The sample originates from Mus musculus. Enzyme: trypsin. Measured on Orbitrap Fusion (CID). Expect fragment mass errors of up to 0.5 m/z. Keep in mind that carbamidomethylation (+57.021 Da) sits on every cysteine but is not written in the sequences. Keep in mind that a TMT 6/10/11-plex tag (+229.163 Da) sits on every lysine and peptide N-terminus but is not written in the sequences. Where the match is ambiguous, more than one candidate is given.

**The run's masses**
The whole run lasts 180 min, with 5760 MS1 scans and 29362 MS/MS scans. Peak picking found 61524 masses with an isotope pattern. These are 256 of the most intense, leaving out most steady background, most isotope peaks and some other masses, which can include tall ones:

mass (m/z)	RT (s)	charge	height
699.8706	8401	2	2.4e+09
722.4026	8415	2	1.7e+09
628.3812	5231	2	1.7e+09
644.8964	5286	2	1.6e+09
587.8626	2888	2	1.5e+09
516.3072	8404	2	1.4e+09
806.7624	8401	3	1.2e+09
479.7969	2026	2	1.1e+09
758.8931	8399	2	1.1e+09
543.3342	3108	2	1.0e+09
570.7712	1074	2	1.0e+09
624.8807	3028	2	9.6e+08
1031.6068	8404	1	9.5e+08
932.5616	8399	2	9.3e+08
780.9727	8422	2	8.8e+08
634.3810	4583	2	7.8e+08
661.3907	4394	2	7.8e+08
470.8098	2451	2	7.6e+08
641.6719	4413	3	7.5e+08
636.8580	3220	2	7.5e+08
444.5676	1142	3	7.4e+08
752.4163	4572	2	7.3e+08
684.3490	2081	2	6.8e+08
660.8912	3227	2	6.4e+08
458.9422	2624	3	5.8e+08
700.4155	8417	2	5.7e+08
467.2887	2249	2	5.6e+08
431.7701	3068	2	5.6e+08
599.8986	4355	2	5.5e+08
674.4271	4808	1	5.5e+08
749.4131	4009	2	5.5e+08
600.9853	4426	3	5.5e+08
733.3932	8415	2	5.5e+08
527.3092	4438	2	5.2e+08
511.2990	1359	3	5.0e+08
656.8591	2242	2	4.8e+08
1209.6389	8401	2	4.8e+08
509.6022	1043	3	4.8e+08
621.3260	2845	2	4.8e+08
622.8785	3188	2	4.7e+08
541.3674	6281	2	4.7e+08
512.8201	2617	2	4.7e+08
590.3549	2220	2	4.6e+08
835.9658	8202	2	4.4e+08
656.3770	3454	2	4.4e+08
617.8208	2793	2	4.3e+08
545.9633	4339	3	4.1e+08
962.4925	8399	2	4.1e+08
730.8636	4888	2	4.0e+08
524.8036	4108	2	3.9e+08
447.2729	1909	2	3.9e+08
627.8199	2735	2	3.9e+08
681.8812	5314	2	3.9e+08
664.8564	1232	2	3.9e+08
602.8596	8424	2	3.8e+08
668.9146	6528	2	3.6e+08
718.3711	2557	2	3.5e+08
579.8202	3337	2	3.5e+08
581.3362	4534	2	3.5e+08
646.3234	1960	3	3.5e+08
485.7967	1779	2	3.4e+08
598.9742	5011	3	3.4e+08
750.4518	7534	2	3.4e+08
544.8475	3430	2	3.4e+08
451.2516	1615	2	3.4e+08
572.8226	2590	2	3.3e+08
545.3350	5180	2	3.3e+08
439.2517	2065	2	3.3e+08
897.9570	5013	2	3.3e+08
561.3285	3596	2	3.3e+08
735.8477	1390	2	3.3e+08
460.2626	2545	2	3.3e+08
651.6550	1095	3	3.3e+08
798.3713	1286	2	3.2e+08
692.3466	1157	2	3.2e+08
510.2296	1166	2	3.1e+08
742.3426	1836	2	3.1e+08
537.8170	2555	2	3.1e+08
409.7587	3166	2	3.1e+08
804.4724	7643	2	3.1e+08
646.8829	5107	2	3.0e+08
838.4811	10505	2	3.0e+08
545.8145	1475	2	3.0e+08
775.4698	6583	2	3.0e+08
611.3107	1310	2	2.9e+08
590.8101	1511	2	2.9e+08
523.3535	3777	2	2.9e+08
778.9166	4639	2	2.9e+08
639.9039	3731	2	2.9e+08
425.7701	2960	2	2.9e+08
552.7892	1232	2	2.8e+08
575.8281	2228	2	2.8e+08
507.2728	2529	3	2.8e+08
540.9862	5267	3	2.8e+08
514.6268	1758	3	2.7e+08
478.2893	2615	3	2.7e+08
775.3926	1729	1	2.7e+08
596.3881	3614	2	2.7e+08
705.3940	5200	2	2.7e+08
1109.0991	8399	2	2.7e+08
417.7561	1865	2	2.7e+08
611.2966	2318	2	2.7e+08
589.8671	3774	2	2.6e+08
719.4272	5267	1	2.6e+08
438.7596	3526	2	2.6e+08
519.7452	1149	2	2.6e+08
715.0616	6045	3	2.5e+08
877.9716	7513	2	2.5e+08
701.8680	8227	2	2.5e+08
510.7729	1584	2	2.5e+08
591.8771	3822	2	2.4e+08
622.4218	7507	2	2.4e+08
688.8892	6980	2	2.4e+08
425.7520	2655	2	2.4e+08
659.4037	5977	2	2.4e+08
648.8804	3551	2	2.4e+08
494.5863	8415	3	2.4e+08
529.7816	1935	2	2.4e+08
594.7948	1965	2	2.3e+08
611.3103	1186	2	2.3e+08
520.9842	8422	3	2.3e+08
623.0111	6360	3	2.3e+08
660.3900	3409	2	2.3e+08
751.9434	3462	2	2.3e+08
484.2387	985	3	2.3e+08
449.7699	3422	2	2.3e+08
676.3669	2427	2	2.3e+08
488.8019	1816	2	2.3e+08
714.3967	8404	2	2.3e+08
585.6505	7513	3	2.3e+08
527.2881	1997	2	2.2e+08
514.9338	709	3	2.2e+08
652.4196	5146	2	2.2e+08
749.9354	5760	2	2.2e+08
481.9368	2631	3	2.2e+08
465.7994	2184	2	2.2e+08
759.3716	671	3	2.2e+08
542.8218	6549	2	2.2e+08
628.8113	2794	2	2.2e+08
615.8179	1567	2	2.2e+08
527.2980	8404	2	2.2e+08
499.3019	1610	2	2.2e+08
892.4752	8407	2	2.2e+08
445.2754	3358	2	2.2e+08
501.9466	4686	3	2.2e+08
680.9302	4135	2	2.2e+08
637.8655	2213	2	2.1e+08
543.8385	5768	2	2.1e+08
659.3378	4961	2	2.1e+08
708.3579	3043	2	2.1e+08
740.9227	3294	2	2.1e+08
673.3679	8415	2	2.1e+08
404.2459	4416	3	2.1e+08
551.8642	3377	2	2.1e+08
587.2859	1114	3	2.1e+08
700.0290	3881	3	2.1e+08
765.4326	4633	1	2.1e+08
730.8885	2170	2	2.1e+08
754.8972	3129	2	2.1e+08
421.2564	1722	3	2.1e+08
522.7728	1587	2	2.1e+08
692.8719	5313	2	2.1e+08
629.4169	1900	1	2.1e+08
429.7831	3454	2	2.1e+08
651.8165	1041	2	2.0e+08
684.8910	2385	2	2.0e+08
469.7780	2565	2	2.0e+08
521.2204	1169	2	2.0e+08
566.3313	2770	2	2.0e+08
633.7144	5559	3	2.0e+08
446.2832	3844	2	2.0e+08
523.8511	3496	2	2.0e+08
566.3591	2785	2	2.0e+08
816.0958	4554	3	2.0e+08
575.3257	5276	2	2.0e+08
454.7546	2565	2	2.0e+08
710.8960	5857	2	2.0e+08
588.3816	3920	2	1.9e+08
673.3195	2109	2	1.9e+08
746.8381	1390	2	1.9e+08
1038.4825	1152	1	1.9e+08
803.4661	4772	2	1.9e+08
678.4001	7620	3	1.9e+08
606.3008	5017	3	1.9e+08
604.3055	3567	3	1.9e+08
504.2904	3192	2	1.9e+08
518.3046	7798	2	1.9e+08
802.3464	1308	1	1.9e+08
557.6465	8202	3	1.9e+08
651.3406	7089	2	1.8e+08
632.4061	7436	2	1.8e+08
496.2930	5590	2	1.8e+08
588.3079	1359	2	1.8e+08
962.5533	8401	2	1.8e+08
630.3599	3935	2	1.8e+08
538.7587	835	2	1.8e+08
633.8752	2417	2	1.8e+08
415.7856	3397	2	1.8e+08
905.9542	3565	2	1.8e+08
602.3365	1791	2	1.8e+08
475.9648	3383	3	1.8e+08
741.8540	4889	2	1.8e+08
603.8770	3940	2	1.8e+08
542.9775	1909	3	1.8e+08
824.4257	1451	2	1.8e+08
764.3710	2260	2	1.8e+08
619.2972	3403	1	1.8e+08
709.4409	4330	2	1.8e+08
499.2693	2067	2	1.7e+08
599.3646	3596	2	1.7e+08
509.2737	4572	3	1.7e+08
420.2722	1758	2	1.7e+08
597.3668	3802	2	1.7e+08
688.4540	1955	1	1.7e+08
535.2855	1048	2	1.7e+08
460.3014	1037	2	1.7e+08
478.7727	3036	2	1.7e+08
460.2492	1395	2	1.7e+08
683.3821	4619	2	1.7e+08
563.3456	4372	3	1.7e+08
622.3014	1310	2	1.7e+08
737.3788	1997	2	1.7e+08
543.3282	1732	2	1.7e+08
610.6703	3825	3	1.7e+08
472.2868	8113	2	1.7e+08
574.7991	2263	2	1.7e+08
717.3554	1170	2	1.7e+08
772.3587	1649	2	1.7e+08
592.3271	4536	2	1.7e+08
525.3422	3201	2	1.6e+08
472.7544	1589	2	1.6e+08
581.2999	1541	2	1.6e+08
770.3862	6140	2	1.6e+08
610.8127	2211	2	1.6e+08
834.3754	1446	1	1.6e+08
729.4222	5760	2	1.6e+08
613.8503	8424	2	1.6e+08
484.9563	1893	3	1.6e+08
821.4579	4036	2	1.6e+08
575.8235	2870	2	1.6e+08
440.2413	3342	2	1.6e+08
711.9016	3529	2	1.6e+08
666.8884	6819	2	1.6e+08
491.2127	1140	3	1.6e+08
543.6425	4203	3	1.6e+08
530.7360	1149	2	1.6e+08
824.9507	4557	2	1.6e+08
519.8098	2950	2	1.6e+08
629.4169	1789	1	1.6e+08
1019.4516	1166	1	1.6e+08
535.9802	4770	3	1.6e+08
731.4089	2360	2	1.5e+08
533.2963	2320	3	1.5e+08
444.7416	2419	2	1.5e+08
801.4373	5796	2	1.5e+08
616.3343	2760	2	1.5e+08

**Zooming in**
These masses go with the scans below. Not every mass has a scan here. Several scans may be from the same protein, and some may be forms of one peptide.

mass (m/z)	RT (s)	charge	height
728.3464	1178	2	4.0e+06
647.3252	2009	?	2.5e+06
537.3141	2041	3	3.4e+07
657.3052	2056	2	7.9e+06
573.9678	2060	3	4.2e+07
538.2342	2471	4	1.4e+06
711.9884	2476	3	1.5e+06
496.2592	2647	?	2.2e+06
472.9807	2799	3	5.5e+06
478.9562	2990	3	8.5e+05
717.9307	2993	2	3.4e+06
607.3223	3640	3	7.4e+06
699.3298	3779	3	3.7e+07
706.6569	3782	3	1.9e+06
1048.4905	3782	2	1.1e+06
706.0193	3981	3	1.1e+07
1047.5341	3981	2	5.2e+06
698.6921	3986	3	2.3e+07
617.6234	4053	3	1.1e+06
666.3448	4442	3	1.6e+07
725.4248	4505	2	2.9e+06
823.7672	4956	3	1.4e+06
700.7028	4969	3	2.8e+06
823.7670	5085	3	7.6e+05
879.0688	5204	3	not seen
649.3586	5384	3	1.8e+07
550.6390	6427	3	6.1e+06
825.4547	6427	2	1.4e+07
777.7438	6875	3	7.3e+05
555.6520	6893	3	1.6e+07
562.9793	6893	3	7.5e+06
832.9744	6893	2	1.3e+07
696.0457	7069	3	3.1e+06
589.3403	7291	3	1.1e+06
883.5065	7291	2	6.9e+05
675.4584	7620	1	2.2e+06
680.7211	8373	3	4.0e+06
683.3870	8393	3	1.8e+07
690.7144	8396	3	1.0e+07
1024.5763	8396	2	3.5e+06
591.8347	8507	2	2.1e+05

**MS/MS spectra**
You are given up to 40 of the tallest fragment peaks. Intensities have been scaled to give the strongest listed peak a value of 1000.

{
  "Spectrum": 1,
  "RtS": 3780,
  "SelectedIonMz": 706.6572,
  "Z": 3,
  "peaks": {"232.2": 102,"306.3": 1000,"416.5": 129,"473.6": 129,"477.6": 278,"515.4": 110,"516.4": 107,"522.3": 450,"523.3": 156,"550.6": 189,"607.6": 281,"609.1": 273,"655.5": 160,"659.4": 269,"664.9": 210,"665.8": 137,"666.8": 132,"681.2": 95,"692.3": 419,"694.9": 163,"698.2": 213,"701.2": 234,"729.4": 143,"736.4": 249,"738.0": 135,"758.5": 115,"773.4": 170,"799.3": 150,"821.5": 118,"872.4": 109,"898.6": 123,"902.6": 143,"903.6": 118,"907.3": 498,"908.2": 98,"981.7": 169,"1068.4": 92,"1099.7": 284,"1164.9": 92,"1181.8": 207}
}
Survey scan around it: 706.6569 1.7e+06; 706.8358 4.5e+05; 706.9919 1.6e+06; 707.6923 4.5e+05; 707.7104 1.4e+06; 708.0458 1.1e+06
Putative peptide: EREEEPVFDVDSEMR plus a sodium ion in place of a proton (+21.982 Da), site not determined
Conf.: fairly high, 90%
Labelled peaks: 306.3: y2; 522.3: y4; 659.4: y5; 758.5: y6; 609.1: y10++; 738.0: y12++; 515.4: b2; 773.4: b4; 902.6: b5; 681.2: b9++; 799.3: b11++; 907.3: b13++; 701.2: precursor-H2O+++; 523.3: y4 isotope

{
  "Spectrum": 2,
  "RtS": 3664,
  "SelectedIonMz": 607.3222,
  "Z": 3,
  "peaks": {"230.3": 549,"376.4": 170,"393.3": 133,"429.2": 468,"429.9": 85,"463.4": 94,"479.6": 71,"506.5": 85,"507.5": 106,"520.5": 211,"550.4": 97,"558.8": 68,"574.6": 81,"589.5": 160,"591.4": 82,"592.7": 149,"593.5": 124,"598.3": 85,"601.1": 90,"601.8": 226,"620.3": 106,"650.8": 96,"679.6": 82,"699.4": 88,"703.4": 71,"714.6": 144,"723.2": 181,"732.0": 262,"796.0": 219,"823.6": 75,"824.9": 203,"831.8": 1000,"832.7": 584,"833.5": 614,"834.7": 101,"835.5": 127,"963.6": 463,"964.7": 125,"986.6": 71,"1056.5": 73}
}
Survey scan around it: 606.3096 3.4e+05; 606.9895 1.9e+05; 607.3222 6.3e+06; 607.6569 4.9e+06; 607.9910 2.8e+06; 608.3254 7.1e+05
Putative peptide: YNLTLENNSGSK + a sodium ion in place of a proton (+21.982 Da) (site open)
Conf.: fairly high, 90%
Labelled peaks: 376.4: y1; 463.4: y2; 520.5: y3; 835.5: y6; 986.6: y7; 601.1: y9++; 714.6: y11++; 393.3: b1; 507.5: b2; 620.3: b3; 650.8: b9++; 679.6: b10++; 723.2: b11++; 589.5: y4-H2O; 550.4: y8++ or b7++

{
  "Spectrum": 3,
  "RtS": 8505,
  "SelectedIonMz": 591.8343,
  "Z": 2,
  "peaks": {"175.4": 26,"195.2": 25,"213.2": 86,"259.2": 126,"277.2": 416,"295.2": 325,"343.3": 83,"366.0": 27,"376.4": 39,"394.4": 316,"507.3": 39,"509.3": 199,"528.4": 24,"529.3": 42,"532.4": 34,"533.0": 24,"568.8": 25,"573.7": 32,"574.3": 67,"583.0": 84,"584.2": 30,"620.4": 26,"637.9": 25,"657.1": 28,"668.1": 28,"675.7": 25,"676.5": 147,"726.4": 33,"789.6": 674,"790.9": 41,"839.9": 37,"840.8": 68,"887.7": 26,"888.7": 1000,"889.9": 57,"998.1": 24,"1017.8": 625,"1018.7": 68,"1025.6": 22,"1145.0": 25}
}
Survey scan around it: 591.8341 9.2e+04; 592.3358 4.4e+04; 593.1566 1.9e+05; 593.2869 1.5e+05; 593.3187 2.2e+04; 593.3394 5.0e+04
Putative peptide: ILGYIVEM[Oxidation]
Conf.: high, 99%
Labelled peaks: 295.2: y2; 394.4: y3; 507.3: y4; 343.3: b1; 676.5: b4; 789.6: b5; 888.7: b6; 1017.8: b7; 277.2: y2-H2O; 583.0: precursor-H2O++; 1018.7: b7 isotope

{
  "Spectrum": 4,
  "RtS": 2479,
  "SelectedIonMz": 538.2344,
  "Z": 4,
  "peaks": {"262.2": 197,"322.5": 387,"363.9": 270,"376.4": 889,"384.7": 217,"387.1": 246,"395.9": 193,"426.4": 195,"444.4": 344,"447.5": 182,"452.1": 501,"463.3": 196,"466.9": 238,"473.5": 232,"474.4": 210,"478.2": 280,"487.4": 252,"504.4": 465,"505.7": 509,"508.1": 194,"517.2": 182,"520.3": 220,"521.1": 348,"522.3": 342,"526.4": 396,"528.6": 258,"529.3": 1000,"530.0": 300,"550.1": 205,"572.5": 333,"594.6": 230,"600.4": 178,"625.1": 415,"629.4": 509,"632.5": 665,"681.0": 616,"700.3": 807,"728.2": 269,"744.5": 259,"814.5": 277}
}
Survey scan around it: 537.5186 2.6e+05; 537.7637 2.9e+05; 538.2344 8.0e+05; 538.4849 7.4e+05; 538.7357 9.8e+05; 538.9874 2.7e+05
Putative peptide: no confident match

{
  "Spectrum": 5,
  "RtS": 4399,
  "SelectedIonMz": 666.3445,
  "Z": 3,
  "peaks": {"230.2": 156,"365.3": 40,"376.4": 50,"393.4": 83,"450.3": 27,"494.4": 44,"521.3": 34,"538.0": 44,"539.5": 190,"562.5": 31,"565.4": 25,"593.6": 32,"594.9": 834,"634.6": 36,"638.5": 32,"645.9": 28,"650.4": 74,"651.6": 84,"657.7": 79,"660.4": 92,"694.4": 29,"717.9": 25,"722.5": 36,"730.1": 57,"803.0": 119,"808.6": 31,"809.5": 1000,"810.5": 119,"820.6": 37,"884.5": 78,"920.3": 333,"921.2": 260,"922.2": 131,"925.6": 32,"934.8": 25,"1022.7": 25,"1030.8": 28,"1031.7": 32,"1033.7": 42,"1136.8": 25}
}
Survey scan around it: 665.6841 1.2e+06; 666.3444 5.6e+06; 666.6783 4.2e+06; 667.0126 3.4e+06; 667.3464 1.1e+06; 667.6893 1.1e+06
Putative peptide: YTVTDLQAGEEYK with a sodium ion in place of a proton (+21.982 Da) (unlocalised)
Conf.: fairly high, 90%
Labelled peaks: 376.4: y1; 539.5: y2; 594.9: y8++; 803.0: y12++; 393.4: b1; 494.4: b2; 593.6: b3; 694.4: b4; 809.5: b5; 730.1: b11++; 365.3: a1; 565.4: a3; 660.4: precursor-H2O+++; 810.5: b5 isotope

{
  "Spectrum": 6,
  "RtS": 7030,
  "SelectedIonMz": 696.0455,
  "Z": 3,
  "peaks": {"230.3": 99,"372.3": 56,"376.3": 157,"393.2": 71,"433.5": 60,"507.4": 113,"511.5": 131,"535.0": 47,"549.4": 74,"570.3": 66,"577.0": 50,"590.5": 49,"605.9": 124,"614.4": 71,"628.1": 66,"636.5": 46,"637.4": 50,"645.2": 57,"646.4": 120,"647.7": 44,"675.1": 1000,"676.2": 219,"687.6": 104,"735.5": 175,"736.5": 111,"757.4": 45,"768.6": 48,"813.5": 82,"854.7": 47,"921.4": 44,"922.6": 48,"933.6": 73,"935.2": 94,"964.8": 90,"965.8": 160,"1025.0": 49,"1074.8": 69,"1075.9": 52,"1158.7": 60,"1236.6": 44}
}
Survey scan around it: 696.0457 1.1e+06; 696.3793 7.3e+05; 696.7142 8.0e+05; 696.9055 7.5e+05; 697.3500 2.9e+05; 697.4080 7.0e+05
Putative peptide: none found

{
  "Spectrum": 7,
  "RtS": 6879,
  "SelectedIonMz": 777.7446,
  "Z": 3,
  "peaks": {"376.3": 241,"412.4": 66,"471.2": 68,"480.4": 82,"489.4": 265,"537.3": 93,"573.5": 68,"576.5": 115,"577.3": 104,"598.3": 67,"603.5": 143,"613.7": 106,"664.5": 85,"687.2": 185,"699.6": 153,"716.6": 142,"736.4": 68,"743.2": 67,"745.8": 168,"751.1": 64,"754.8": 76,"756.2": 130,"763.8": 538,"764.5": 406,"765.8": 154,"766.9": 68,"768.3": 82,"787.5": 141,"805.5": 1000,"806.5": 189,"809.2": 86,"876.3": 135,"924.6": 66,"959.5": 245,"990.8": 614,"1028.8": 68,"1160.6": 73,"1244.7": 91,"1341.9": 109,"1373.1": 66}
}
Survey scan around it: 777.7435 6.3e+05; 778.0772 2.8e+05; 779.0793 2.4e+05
Putative peptide: LPYTTPGPPSTPW[Dioxidation]VSNVTR
Conf.: low, 40%
Labelled peaks: 489.4: y4; 576.5: y5; 990.8: y8; 687.2: y12++; 763.8: y14++; 603.5: b3; 805.5: b5; 480.4: b7++; 1341.9: b11; 1160.6: y10-H2O; 787.5: b5-H2O; 412.4: a2; 806.5: b5 isotope

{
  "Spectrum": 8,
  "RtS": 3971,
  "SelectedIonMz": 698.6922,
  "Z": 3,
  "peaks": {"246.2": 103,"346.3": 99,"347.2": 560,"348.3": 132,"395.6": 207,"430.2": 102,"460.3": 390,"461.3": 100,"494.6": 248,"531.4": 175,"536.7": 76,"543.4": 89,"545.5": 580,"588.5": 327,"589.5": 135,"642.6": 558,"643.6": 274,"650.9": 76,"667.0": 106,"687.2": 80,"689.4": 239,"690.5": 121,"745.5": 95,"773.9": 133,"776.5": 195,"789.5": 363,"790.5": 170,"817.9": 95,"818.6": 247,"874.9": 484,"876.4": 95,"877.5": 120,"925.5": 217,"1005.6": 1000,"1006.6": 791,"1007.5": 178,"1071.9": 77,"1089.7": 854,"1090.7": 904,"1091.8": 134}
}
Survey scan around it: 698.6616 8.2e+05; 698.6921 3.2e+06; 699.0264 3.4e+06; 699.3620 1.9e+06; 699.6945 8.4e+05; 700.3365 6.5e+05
Putative peptide: NAAGVFSEPSESTGAITAR
Conf.: high, 99%
Labelled peaks: 246.2: y2; 347.2: y3; 460.3: y4; 531.4: y5; 588.5: y6; 689.4: y7; 776.5: y8; 1089.7: y11; 545.5: y11++; 543.4: b4; 642.6: b5; 789.5: b6; 1005.6: b8; 817.9: b15++; 874.9: b16++; 650.9: b11-H2O++; 876.4: b7 or y18++; 461.3: y4 isotope; 589.5: y6 isotope; 643.6: b5 isotope; 690.5: y7 isotope; 790.5: b6 isotope; 1006.6: b8 isotope

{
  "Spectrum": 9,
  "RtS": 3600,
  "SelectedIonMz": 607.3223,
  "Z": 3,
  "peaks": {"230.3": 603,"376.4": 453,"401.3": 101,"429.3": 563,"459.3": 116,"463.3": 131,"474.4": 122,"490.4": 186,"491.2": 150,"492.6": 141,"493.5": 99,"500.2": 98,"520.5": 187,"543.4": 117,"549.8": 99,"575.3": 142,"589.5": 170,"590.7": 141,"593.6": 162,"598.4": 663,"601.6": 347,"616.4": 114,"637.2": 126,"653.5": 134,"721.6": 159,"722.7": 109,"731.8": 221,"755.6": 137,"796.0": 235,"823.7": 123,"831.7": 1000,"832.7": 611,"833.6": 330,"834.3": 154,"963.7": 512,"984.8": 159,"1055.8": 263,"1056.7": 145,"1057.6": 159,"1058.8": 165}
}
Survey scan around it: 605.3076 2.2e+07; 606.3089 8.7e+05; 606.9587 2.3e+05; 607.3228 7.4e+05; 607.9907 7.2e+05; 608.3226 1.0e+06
Putative peptide: unknown

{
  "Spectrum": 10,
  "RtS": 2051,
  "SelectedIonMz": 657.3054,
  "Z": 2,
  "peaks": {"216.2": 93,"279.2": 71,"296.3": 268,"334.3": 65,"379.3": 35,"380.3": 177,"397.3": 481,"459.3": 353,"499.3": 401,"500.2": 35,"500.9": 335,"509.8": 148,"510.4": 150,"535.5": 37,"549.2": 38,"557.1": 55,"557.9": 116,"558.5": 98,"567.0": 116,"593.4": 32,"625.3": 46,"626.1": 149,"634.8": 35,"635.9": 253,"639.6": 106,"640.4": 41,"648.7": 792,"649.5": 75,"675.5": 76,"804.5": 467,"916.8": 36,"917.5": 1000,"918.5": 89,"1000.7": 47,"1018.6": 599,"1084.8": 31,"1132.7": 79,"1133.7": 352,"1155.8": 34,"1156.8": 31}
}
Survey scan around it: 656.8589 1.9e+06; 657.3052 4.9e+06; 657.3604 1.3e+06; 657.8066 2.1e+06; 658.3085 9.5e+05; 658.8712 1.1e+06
Putative peptide: DDGGTEITNY
Conf.: high, 99%
Labelled peaks: 296.3: y2; 397.3: y3; 510.4: y4; 639.6: y5; 675.5: b5; 804.5: b6; 917.5: b7; 1018.6: b8; 1132.7: b9; 279.2: y2-NH3; 379.3: y3-H2O; 380.3: y3-NH3; 499.3: b3-H2O; 1000.7: b8-H2O; 648.7: precursor-H2O++; 500.2: b3-H2O isotope; 640.4: y5 isotope; 918.5: b7 isotope

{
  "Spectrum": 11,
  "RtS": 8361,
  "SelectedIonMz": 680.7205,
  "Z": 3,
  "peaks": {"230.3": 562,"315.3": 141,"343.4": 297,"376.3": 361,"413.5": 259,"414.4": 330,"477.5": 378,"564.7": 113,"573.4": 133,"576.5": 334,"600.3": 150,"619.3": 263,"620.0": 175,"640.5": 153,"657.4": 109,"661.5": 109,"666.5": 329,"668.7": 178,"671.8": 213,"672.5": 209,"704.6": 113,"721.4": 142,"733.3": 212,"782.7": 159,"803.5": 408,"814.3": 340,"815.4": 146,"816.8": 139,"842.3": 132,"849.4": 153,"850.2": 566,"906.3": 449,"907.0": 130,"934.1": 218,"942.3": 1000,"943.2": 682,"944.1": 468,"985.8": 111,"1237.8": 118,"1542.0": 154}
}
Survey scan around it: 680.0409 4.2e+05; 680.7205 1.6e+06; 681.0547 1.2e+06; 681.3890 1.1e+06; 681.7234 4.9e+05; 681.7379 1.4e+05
Putative peptide: LAWTNVATEVQVTK plus a sodium ion in place of a proton (+21.982 Da), site not determined
Conf.: fairly high, 90%
Labelled peaks: 376.3: y1; 477.5: y2; 576.5: y3; 704.6: y4; 803.5: y5; 721.4: y11++; 814.3: y12++; 849.4: y13++; 343.4: b1; 414.4: b2; 985.8: b7; 1237.8: b9; 619.3: b9++; 733.3: b11++; 782.7: b12++; 661.5: y10-H2O++; 315.3: a1

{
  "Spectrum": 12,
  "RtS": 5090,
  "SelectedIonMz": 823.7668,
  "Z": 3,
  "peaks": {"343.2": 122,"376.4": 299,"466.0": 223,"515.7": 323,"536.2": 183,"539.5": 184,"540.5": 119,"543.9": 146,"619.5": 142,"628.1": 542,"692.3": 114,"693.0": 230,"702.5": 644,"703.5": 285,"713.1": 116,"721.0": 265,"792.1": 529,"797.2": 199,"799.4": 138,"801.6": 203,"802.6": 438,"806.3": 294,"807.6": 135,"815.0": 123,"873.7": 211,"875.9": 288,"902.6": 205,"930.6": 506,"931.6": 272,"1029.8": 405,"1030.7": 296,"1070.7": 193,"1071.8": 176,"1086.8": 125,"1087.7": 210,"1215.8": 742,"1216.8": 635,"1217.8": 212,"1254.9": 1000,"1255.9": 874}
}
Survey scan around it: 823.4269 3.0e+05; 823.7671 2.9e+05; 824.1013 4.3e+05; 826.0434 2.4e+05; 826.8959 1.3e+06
Putative peptide: VSAEN[Deamidated]AAGVGEPSPATVYYK
Conf.: fairly high, 90%
Labelled peaks: 376.4: y1; 539.5: y2; 702.5: y3; 801.6: y4; 902.6: y5; 1070.7: y7; 536.2: y7++; 1254.9: y9; 628.1: y9++; 721.0: y11++; 799.4: y13++; 802.6: b6; 873.7: b7; 930.6: b8; 466.0: b8++; 1029.8: b9; 1086.8: b10; 543.9: b10++; 1215.8: b11; 703.5: y3 isotope; 931.6: b8 isotope; 1030.7: b9 isotope; 1216.8: b11 isotope; 1255.9: y9 isotope

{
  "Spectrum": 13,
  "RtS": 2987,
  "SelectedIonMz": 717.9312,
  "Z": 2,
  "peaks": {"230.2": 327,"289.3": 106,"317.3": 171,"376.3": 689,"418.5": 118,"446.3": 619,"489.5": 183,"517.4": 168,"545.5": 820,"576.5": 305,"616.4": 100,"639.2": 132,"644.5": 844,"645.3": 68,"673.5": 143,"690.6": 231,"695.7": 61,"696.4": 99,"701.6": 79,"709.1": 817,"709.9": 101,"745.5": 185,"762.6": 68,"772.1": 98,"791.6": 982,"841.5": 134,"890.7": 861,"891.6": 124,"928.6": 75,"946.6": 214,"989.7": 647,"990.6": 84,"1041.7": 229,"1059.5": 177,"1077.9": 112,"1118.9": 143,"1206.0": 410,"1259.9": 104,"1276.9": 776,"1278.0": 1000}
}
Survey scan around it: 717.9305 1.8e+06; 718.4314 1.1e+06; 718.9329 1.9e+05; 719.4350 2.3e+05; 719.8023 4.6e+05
Putative peptide: SEVVTNSLK
Conf.: high, 99%
Labelled peaks: 376.3: y1; 489.5: y2; 576.5: y3; 690.6: y4; 791.6: y5; 890.7: y6; 989.7: y7; 1118.9: y8; 317.3: b1; 545.5: b3; 644.5: b4; 745.5: b5; 946.6: b7; 673.5: y4-NH3; 841.5: b6-H2O; 928.6: b7-H2O; 1041.7: b8-H2O; 289.3: a1; 418.5: a2; 517.4: a3; 446.3: b2 or y6++; 709.1: precursor-H2O++; 645.3: b4 isotope; 891.6: y6 isotope; 990.6: y7 isotope

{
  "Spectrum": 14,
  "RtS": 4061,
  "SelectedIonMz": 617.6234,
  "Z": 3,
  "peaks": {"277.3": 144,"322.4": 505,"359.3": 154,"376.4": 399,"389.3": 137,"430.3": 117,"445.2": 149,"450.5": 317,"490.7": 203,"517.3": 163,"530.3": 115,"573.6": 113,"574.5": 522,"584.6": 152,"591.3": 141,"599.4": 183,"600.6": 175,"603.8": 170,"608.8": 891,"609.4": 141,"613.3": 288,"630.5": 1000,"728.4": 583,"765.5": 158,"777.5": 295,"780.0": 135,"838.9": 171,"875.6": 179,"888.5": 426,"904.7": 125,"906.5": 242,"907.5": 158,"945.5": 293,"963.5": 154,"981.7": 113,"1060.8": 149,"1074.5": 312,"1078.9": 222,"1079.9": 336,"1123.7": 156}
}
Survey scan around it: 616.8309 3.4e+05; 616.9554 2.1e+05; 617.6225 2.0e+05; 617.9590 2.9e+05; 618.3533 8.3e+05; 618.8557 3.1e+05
Putative peptide: VTSLM[Oxidation]EGCDYQFR
Conf.: high, 99%
Labelled peaks: 322.4: y2; 450.5: y3; 613.3: y4; 728.4: y5; 888.5: y6; 945.5: y7; 1074.5: y8; 430.3: b2; 517.3: b3; 630.5: b4; 777.5: b5; 389.3: b5++; 906.5: b6; 963.5: b7; 1123.7: b8; 765.5: b11++; 838.9: b12++; 907.5: b6 isotope

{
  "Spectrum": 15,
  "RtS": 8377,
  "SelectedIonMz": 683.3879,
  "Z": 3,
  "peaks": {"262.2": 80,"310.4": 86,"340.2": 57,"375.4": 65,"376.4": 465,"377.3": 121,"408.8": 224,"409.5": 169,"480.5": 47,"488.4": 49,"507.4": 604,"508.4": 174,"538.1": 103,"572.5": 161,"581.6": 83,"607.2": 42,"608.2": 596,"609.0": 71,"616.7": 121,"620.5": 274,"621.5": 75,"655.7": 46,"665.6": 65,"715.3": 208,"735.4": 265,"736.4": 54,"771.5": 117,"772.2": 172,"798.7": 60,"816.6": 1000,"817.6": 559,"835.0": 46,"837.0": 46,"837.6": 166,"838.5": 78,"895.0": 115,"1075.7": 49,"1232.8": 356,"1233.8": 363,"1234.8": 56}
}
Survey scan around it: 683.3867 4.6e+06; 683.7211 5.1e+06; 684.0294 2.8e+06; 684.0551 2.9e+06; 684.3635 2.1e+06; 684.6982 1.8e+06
Putative peptide: YGVGEPLESAPVLMK
Conf.: fairly high, 90%
Labelled peaks: 376.4: y1; 507.4: y2; 620.5: y3; 816.6: y5; 408.8: y5++; 735.4: b5; 538.1: b8++; 581.6: b9++; 1232.8: b10; 616.7: b10++; 665.6: b11++; 715.3: b12++; 771.5: b13++; 837.0: b14++; 798.7: y5-H2O; 572.5: b9-H2O++; 608.2: b10-H2O++; 377.3: y1 isotope; 508.4: y2 isotope; 621.5: y3 isotope; 736.4: b5 isotope; 817.6: y5 isotope

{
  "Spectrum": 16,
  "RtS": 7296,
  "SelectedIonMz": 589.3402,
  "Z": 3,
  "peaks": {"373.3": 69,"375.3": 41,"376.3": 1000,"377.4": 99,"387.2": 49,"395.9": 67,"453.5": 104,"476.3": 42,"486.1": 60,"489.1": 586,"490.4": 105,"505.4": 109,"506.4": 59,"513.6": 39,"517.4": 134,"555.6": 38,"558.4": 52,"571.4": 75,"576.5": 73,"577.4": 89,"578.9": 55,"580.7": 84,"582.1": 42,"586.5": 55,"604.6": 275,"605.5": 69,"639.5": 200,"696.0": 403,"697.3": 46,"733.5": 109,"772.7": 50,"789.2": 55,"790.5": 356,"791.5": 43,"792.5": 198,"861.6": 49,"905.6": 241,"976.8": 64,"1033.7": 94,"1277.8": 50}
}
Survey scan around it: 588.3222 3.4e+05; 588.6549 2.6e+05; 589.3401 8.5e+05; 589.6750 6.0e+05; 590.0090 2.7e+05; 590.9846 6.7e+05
Putative peptide: NTFTVLAGEDLK
Conf.: high, 99%
Labelled peaks: 376.3: y1; 604.6: y3; 733.5: y4; 790.5: y5; 395.9: y5++; 861.6: y6; 792.5: b5; 905.6: b6; 453.5: b6++; 489.1: b7++; 1033.7: b8; 517.4: b8++; 582.1: b9++; 1277.8: b10; 639.5: b10++; 696.0: b11++; 586.5: y3-H2O; 578.9: y9-H2O++; 377.4: y1 isotope; 605.5: y3 isotope; 791.5: y5 isotope

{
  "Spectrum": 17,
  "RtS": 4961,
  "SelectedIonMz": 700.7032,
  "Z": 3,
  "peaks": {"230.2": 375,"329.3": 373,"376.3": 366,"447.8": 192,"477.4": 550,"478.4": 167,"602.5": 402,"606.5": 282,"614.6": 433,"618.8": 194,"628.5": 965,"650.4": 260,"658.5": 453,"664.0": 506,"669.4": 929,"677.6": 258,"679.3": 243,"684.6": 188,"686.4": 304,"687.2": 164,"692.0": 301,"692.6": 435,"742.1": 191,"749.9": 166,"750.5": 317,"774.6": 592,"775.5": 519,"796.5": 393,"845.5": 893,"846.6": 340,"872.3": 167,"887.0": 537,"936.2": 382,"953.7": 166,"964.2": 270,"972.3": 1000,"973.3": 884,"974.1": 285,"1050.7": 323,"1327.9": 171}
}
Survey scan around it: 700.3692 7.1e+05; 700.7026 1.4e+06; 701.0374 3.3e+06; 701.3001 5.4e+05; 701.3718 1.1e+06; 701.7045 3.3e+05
Putative peptide: no confident match

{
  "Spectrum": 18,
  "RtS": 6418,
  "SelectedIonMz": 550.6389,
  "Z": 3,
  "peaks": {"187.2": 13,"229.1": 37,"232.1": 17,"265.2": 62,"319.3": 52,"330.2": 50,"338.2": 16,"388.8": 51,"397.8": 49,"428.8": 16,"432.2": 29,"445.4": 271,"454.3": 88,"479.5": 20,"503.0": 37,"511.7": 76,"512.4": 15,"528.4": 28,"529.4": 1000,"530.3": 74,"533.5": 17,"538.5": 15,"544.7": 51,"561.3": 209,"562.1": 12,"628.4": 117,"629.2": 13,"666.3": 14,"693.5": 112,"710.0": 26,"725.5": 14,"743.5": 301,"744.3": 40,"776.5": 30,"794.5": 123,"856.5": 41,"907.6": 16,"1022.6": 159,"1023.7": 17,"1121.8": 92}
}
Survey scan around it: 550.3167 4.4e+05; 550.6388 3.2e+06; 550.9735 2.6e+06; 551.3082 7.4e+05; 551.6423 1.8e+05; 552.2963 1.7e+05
Putative peptide: AGSTFTIDVPISGR
Conf.: high, 99%
Labelled peaks: 319.3: y3; 529.4: y5; 265.2: y5++; 628.4: y6; 743.5: y7; 856.5: y8; 445.4: b3; 693.5: b5; 794.5: b6; 397.8: b6++; 907.6: b7; 454.3: b7++; 1022.6: b8; 1121.8: b9; 561.3: b9++; 710.0: b12++; 528.4: b4-H2O; 776.5: b6-H2O; 503.0: b8-H2O++; 330.2: a2; 544.7: precursor-H2O+++; 530.3: y5 isotope; 629.2: y6 isotope; 1023.7: b8 isotope

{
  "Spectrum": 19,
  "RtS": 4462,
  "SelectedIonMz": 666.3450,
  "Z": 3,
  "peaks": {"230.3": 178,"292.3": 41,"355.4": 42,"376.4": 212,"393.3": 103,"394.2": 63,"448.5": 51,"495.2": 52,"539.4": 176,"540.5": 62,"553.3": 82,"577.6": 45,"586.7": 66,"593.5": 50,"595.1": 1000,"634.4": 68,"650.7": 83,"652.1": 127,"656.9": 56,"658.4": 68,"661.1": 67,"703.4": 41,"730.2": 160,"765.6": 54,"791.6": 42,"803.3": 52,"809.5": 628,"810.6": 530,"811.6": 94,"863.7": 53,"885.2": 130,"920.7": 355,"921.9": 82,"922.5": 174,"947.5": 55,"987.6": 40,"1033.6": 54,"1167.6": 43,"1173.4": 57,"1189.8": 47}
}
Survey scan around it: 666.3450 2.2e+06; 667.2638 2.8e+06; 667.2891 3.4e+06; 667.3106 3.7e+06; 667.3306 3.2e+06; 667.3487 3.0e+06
The same precursor as scan 5. Recurring here: scan 5's b1, b3, b5, b11++, y1, y2 and y8++.
Putative peptide: YTVTDLQAGEEYK and a sodium ion in place of a proton (+21.982 Da), position not fixed by the fragments
Conf.: fairly high, 90%
Labelled peaks: 376.4: y1; 539.4: y2; 947.5: y6; 595.1: y8++; 393.3: b1; 593.5: b3; 809.5: b5; 922.5: b6; 730.2: b11++; 1033.6: b7-NH3; 540.5: y2 isotope

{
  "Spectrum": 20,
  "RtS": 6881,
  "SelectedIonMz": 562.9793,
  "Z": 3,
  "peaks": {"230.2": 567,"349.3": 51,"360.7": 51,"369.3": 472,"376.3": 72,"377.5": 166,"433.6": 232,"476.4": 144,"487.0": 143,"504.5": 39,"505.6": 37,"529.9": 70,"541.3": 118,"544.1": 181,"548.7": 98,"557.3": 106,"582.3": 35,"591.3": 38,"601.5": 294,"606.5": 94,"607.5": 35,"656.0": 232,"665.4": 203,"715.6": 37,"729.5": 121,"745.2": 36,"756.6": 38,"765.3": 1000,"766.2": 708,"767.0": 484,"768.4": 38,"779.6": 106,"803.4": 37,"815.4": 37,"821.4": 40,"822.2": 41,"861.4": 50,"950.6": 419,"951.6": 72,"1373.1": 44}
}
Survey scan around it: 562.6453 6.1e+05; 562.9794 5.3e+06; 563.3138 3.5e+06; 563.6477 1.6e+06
Putative peptide: FVMTIENPAGK and a sodium ion in place of a proton (+21.982 Da), position not fixed by the fragments
Conf.: fairly high, 90%
Labelled peaks: 376.3: y1; 433.6: y2; 504.5: y3; 601.5: y4; 715.6: y5; 606.5: y9++; 656.0: y10++; 377.5: b1; 476.4: b2; 821.4: b5; 487.0: b6++; 544.1: b7++; 557.3: precursor-H2O+++

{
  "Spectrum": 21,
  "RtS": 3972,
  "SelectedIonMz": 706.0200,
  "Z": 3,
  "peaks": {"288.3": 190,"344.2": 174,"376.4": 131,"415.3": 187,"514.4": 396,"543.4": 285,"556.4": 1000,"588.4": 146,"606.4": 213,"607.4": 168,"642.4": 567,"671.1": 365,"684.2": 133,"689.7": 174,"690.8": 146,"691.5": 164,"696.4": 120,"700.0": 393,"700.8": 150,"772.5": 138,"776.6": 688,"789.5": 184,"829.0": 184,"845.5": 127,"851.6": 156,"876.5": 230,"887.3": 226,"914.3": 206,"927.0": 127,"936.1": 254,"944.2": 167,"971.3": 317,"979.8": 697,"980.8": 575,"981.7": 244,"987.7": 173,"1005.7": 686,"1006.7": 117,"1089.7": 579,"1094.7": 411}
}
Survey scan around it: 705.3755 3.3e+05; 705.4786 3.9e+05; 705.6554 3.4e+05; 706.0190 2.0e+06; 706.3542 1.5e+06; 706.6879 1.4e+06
Putative peptide: not identified

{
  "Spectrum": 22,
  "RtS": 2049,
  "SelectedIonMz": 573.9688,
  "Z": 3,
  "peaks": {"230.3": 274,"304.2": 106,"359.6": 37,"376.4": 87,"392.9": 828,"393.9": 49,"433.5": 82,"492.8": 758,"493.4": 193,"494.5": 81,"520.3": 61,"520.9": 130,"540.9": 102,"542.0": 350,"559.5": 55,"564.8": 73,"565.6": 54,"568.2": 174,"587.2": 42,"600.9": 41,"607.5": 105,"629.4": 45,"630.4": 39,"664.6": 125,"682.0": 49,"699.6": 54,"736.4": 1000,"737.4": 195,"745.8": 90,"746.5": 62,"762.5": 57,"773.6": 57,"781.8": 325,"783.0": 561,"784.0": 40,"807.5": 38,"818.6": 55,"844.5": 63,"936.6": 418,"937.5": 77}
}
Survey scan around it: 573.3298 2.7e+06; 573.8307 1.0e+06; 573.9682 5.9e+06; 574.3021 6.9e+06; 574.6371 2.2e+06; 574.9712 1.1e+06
Putative peptide: YTIEAENQSGK, carrying a sodium ion in place of a proton (+21.982 Da) at an undetermined site
Conf.: fairly high, 90%
Labelled peaks: 376.4: y1; 433.5: y2; 520.3: y3; 762.5: y5; 492.8: y7++; 664.6: y10++; 607.5: b3; 304.2: b3++; 736.4: b4; 807.5: b5; 600.9: b8++; 568.2: precursor-H2O+++; 737.4: b4 isotope

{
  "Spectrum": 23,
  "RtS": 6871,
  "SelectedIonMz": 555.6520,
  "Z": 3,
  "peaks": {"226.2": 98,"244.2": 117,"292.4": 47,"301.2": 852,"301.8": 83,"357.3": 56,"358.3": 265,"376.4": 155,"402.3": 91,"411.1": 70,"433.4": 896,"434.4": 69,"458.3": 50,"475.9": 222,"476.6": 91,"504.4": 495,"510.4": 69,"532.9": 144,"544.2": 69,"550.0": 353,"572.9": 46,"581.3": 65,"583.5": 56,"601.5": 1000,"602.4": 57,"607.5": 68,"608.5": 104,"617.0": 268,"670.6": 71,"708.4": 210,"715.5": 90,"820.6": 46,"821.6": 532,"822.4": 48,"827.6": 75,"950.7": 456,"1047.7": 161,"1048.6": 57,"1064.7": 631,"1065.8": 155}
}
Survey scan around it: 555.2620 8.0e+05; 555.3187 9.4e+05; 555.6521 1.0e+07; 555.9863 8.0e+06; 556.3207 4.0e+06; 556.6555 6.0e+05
Relative to scan 20, this peptide measures about 21.98 Da lighter. Shared peaks include scan 20's b5, y1, y2, y3, y4 and y5. Shifted by that mass, divided by the ion's charge: that scan's b6++ to 475.9, b7++ to 532.9.
Putative peptide: FVMTIENPAGK
Conf.: high, 99%
Labelled peaks: 376.4: y1; 433.4: y2; 504.4: y3; 601.5: y4; 301.2: y4++; 715.5: y5; 358.3: y5++; 607.5: b3; 708.4: b4; 821.6: b5; 950.7: b6; 475.9: b6++; 1064.7: b7; 532.9: b7++; 581.3: b8++; 617.0: b9++; 583.5: y4-H2O; 458.3: b2-H2O; 402.3: b5-H2O++; 550.0: precursor-H2O+++; 434.4: y2 isotope; 602.4: y4 isotope; 822.4: b5 isotope; 1065.8: b7 isotope

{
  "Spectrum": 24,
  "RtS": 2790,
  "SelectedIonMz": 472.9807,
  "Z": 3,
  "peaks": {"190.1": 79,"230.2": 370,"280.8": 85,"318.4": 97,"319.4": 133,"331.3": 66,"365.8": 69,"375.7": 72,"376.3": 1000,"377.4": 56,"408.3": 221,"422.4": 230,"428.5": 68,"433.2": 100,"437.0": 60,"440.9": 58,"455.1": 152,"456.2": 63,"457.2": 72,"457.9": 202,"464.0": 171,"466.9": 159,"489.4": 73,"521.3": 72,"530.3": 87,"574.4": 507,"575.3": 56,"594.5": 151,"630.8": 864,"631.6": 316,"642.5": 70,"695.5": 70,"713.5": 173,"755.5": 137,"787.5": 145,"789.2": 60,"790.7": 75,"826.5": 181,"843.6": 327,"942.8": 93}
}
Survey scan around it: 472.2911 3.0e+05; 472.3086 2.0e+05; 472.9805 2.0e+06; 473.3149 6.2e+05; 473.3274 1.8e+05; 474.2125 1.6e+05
Putative peptide: VRGTSLVVK
Conf.: fairly high, 95%
Labelled peaks: 376.3: y1; 574.4: y3; 466.9: y7++; 365.8: b5++; 843.6: b6; 422.4: b6++; 942.8: b7; 521.3: b8++; 457.9: y7-H2O++; 826.5: b6-NH3; 377.4: y1 isotope; 575.3: y3 isotope

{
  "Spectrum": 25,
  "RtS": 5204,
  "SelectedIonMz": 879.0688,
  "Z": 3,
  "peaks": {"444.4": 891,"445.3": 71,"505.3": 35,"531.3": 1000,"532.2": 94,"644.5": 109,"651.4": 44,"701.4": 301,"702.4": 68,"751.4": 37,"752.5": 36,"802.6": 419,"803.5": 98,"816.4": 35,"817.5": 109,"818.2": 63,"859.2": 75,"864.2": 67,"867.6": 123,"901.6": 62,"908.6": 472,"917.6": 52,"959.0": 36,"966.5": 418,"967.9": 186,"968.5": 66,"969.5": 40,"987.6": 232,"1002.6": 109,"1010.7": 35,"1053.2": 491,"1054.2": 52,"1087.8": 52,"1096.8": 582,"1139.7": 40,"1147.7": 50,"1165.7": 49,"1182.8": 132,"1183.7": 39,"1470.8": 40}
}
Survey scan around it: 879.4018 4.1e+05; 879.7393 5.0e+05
Putative peptide: CNFTDVSECQYTVTGLSPGDR
Conf.: high, 99%
Labelled peaks: 444.4: y4; 531.3: y5; 644.5: y6; 701.4: y7; 802.6: y8; 901.6: y9; 1002.6: y10; 1165.7: y11; 651.4: b3; 752.5: b4; 867.6: b5; 966.5: b6; 1182.8: b8; 1470.8: b10; 817.5: b11++; 917.6: b13++; 967.9: b14++; 1053.2: b16++; 1096.8: b17++; 1147.7: y11-H2O; 859.2: b12-H2O++; 908.6: b13-H2O++; 959.0: b14-H2O++; 987.6: b15-H2O++; 1087.8: b17-H2O++; 445.3: y4 isotope; 532.2: y5 isotope; 702.4: y7 isotope; 803.5: y8 isotope; 1183.7: b8 isotope

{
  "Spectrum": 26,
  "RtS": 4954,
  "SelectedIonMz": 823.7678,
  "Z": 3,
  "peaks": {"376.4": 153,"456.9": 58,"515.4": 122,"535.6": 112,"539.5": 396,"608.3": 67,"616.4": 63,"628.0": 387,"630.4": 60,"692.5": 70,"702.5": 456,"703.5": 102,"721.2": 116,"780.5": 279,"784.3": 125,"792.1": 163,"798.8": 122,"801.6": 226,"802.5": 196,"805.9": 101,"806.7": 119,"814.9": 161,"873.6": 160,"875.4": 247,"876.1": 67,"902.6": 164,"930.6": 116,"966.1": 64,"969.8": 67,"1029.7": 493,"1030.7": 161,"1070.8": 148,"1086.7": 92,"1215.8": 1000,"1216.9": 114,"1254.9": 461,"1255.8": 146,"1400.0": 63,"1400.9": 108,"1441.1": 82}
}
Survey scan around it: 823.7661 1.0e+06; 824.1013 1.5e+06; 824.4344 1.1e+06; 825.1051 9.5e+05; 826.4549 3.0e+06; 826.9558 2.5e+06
The same precursor as scan 12, but 2 min earlier. Shared peaks include that scan's y2, y3, y4, y5, y7, y9, y9++ and y11++.
Putative peptide: VSAEN[Deamidated]AAGVGEPSPATVYYK
Conf.: fairly high, 95%
Labelled peaks: 376.4: y1; 539.5: y2; 702.5: y3; 801.6: y4; 902.6: y5; 1070.8: y7; 1254.9: y9; 628.0: y9++; 692.5: y10++; 721.2: y11++; 798.8: y13++; 616.4: b4; 873.6: b7; 930.6: b8; 1029.7: b9; 515.4: b9++; 1086.7: b10; 1215.8: b11; 608.3: b11++; 1400.0: b13; 966.1: b18++; 703.5: y3 isotope; 1030.7: b9 isotope; 1216.9: b11 isotope; 1255.8: y9 isotope

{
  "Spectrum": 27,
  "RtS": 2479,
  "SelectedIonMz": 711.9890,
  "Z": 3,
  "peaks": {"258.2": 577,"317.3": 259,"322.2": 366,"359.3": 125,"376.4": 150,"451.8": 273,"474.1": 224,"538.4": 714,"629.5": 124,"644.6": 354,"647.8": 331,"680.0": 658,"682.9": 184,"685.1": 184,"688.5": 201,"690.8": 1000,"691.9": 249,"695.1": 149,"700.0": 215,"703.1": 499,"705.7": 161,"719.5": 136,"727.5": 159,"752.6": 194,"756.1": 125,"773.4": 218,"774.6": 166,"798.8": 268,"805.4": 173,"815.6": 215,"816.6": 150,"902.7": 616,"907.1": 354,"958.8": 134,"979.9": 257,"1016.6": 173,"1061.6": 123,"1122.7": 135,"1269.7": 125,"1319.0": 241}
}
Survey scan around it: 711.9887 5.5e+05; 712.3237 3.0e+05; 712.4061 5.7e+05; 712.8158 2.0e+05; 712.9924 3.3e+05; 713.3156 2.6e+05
Putative peptide: no peptide assigned

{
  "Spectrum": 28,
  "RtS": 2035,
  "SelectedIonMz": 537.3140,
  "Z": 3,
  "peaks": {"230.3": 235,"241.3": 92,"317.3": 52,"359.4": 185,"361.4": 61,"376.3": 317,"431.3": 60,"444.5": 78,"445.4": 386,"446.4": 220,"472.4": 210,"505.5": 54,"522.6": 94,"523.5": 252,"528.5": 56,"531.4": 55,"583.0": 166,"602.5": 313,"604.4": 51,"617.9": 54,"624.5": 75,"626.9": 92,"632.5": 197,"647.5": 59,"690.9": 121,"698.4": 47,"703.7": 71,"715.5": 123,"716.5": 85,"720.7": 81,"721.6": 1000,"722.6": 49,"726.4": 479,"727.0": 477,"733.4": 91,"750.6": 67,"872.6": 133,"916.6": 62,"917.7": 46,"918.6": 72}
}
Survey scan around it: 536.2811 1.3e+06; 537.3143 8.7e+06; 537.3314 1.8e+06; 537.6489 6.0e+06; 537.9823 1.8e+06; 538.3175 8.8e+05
Putative peptide: SESVTRPTFK
Conf.: high, 99%
Labelled peaks: 376.3: y1; 523.5: y2; 624.5: y3; 721.6: y4; 361.4: y4++; 583.0: y8++; 647.5: y9++; 317.3: b1; 632.5: b4; 733.4: b5; 445.4: b6++; 617.9: b9++; 359.4: y1-NH3; 715.5: b5-H2O; 722.6: y4 isotope

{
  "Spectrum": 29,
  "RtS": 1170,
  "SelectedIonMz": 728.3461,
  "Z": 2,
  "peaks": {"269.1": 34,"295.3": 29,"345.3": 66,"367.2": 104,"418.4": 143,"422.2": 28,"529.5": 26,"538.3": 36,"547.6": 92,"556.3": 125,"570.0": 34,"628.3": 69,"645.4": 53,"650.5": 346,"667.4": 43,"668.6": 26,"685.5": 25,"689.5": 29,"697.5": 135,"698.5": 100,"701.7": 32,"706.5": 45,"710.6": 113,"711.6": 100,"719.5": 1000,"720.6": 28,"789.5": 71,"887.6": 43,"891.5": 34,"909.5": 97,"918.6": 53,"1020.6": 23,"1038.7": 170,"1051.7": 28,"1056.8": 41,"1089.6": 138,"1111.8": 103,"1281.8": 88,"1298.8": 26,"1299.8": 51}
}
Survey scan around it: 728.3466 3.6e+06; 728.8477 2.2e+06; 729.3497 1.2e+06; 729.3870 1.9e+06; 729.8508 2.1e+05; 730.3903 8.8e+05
Putative peptide: DGNELEETAAR and a sodium ion in place of a proton (+21.982 Da), position not fixed by the fragments
Conf.: fairly high, 90%
Labelled peaks: 418.4: y4; 547.6: y5; 789.5: y7; 918.6: y8; 1089.6: y10; 367.2: b1; 538.3: b3; 667.4: b4; 909.5: b6; 1038.7: b7; 1281.8: b10; 529.5: y5-H2O; 650.5: b4-NH3; 891.5: b6-H2O; 1020.6: b7-H2O; 719.5: precursor-H2O++

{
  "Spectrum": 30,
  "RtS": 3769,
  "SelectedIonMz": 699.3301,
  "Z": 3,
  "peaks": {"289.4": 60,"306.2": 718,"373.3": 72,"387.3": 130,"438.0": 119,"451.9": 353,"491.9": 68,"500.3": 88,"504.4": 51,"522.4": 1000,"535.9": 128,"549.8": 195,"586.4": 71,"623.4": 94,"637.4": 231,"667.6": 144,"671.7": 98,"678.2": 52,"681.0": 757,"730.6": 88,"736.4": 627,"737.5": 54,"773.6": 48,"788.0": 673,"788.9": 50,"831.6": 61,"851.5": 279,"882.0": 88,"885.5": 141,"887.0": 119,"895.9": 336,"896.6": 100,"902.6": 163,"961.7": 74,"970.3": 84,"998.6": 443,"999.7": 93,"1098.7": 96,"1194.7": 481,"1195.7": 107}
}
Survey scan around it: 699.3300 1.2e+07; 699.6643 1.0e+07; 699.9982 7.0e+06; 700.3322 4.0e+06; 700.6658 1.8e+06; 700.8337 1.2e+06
Relative to scan 1, this peptide measures about 21.98 Da lighter. Recurring here: scan 1's b4, b5, b9++, y2 and y4. Moved by the same mass, divided by the ion's charge: scan 1's b11++ to 788.0, b13++ to 895.9, y5 to 637.4, y6 to 736.4.
Putative peptide: EREEEPVFDVDSEMR
Conf.: high, 99%
Labelled peaks: 306.2: y2; 522.4: y4; 637.4: y5; 736.4: y6; 851.5: y7; 998.6: y8; 1194.7: y10; 773.6: b4; 387.3: b4++; 902.6: b5; 451.9: b5++; 1098.7: b7; 623.4: b8++; 681.0: b9++; 730.6: b10++; 788.0: b11++; 831.6: b12++; 895.9: b13++; 961.7: b14++; 289.4: y2-NH3; 504.4: y4-H2O; 885.5: b5-NH3; 887.0: b13-H2O++; 737.5: y6 isotope; 1195.7: y10 isotope

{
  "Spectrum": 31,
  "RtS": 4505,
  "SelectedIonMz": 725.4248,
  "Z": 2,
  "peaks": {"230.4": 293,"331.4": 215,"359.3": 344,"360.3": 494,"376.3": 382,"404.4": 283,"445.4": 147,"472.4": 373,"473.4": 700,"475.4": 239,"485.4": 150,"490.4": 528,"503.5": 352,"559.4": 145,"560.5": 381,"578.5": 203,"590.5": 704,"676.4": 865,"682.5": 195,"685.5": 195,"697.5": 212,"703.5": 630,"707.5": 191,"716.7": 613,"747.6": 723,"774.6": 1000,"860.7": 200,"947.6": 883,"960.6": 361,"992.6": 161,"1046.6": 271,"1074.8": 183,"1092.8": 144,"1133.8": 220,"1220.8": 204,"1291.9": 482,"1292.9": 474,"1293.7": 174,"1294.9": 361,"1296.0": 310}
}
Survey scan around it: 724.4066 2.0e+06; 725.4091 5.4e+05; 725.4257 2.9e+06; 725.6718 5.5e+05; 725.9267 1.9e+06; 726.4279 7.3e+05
Putative peptide: SSVSLAWNK
Conf.: high, 99%
Labelled peaks: 490.4: y2; 676.4: y3; 747.6: y4; 860.7: y5; 947.6: y6; 1046.6: y7; 1133.8: y8; 404.4: b2; 503.5: b3; 590.5: b4; 703.5: b5; 774.6: b6; 960.6: b7; 1074.8: b8; 472.4: y2-H2O; 485.4: b3-H2O; 685.5: b5-H2O; 475.4: a3; 376.3: y1 or a2; 716.7: precursor-H2O++

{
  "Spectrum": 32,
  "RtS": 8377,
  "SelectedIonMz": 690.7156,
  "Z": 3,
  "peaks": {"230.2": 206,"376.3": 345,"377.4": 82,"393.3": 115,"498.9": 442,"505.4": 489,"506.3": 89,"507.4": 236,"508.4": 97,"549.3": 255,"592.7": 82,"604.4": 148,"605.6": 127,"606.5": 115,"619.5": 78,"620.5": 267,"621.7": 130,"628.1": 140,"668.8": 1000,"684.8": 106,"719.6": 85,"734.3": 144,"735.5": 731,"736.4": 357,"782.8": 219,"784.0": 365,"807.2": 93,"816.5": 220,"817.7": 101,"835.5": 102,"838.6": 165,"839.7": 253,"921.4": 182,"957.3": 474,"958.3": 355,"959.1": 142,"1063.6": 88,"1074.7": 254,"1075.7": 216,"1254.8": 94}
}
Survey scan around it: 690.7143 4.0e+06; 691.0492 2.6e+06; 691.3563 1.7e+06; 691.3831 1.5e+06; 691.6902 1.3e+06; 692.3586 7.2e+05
Putative peptide: no reliable match

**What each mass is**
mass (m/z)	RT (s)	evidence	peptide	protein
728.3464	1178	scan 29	DGNELEETAAR and a sodium ion in place of a proton (+21.982 Da), position not fixed by the fragments	Ttn
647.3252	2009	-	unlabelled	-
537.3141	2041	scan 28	SESVTRPTFK	Ttn
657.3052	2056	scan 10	DDGGTEITNY	Ttn
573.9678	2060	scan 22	YTIEAENQSGK, carrying a sodium ion in place of a proton (+21.982 Da) at an undetermined site	Ttn
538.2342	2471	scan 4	unlabelled	-
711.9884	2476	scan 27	unlabelled	-
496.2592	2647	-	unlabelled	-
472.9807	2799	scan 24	VRGTSLVVK	Ttn
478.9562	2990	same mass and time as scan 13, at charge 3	SEVVTNSLK	Ttn
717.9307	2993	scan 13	SEVVTNSLK	Ttn
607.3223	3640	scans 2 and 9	YNLTLENNSGSK and a sodium ion in place of a proton (+21.982 Da), position not fixed by the fragments	Ttn
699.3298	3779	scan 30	EREEEPVFDVDSEMR	Ttn
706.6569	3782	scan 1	EREEEPVFDVDSEMR and a sodium ion in place of a proton (+21.982 Da), position not fixed by the fragments	Ttn
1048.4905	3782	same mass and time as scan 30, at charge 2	EREEEPVFDVDSEMR	Ttn
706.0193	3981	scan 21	unlabelled	-
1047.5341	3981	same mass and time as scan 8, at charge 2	NAAGVFSEPSESTGAITAR	Ttn
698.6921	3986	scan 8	NAAGVFSEPSESTGAITAR	Ttn
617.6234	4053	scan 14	VTSLM[Oxidation]EGCDYQFR	Ttn
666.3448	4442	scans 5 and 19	YTVTDLQAGEEYK with a sodium ion in place of a proton (+21.982 Da); the site is not settled	Ttn
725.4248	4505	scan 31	SSVSLAWNK	Ttn
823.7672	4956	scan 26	VSAEN[Deamidated]AAGVGEPSPATVYYK	Ttn
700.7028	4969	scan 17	unlabelled	-
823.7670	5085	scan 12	VSAEN[Deamidated]AAGVGEPSPATVYYK	Ttn
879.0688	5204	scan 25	CNFTDVSECQYTVTGLSPGDR	Ttn
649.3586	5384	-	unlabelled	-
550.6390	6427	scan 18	AGSTFTIDVPISGR	Ttn
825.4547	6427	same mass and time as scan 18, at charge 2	AGSTFTIDVPISGR	Ttn
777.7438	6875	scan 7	LPYTTPGPPSTPW[Dioxidation]VSNVTR (only a guess)	Ttn, if the peptide is right
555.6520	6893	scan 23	FVMTIENPAGK	Ttn
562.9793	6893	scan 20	FVMTIENPAGK and a sodium ion in place of a proton (+21.982 Da), position not fixed by the fragments	Ttn
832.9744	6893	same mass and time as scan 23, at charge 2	FVMTIENPAGK	Ttn
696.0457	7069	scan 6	unlabelled	-
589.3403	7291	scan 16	NTFTVLAGEDLK	Ttn
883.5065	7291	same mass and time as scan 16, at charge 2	NTFTVLAGEDLK	Ttn
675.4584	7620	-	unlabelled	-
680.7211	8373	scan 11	LAWTNVATEVQVTK and a sodium ion in place of a proton (+21.982 Da), position not fixed by the fragments	Ttn
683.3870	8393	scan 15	YGVGEPLESAPVLMK	Ttn
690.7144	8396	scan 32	unlabelled	-
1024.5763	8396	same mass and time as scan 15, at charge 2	YGVGEPLESAPVLMK	Ttn
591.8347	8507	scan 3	ILGYIVEM[Oxidation]	Ttn

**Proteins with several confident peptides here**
- Scans 1, 2, 3, 5, 8, 10, 11, 12, 13, 14, 15, 16, 18, 19, 20, 22, 23, 24, 25, 26, 28, 29, 30 and 31: 20 peptides of Titin (Ttn, A2ASS6). These scans cover residues 22634-22644, 23389-23402, 23869-23876, 23944-23955, 24306-24324, 25560-25568, 25588-25602, 25682-25701, 26533-26543, 26806-26814, 26965-26976, 27968-27982, 29692-29712, 30102-30114, 30450-30463, 30556-30565, 31091-31103, 31304-31314, 31672-31681 and 32071-32079 of its 35213 residues. Scan 7 may belong here too.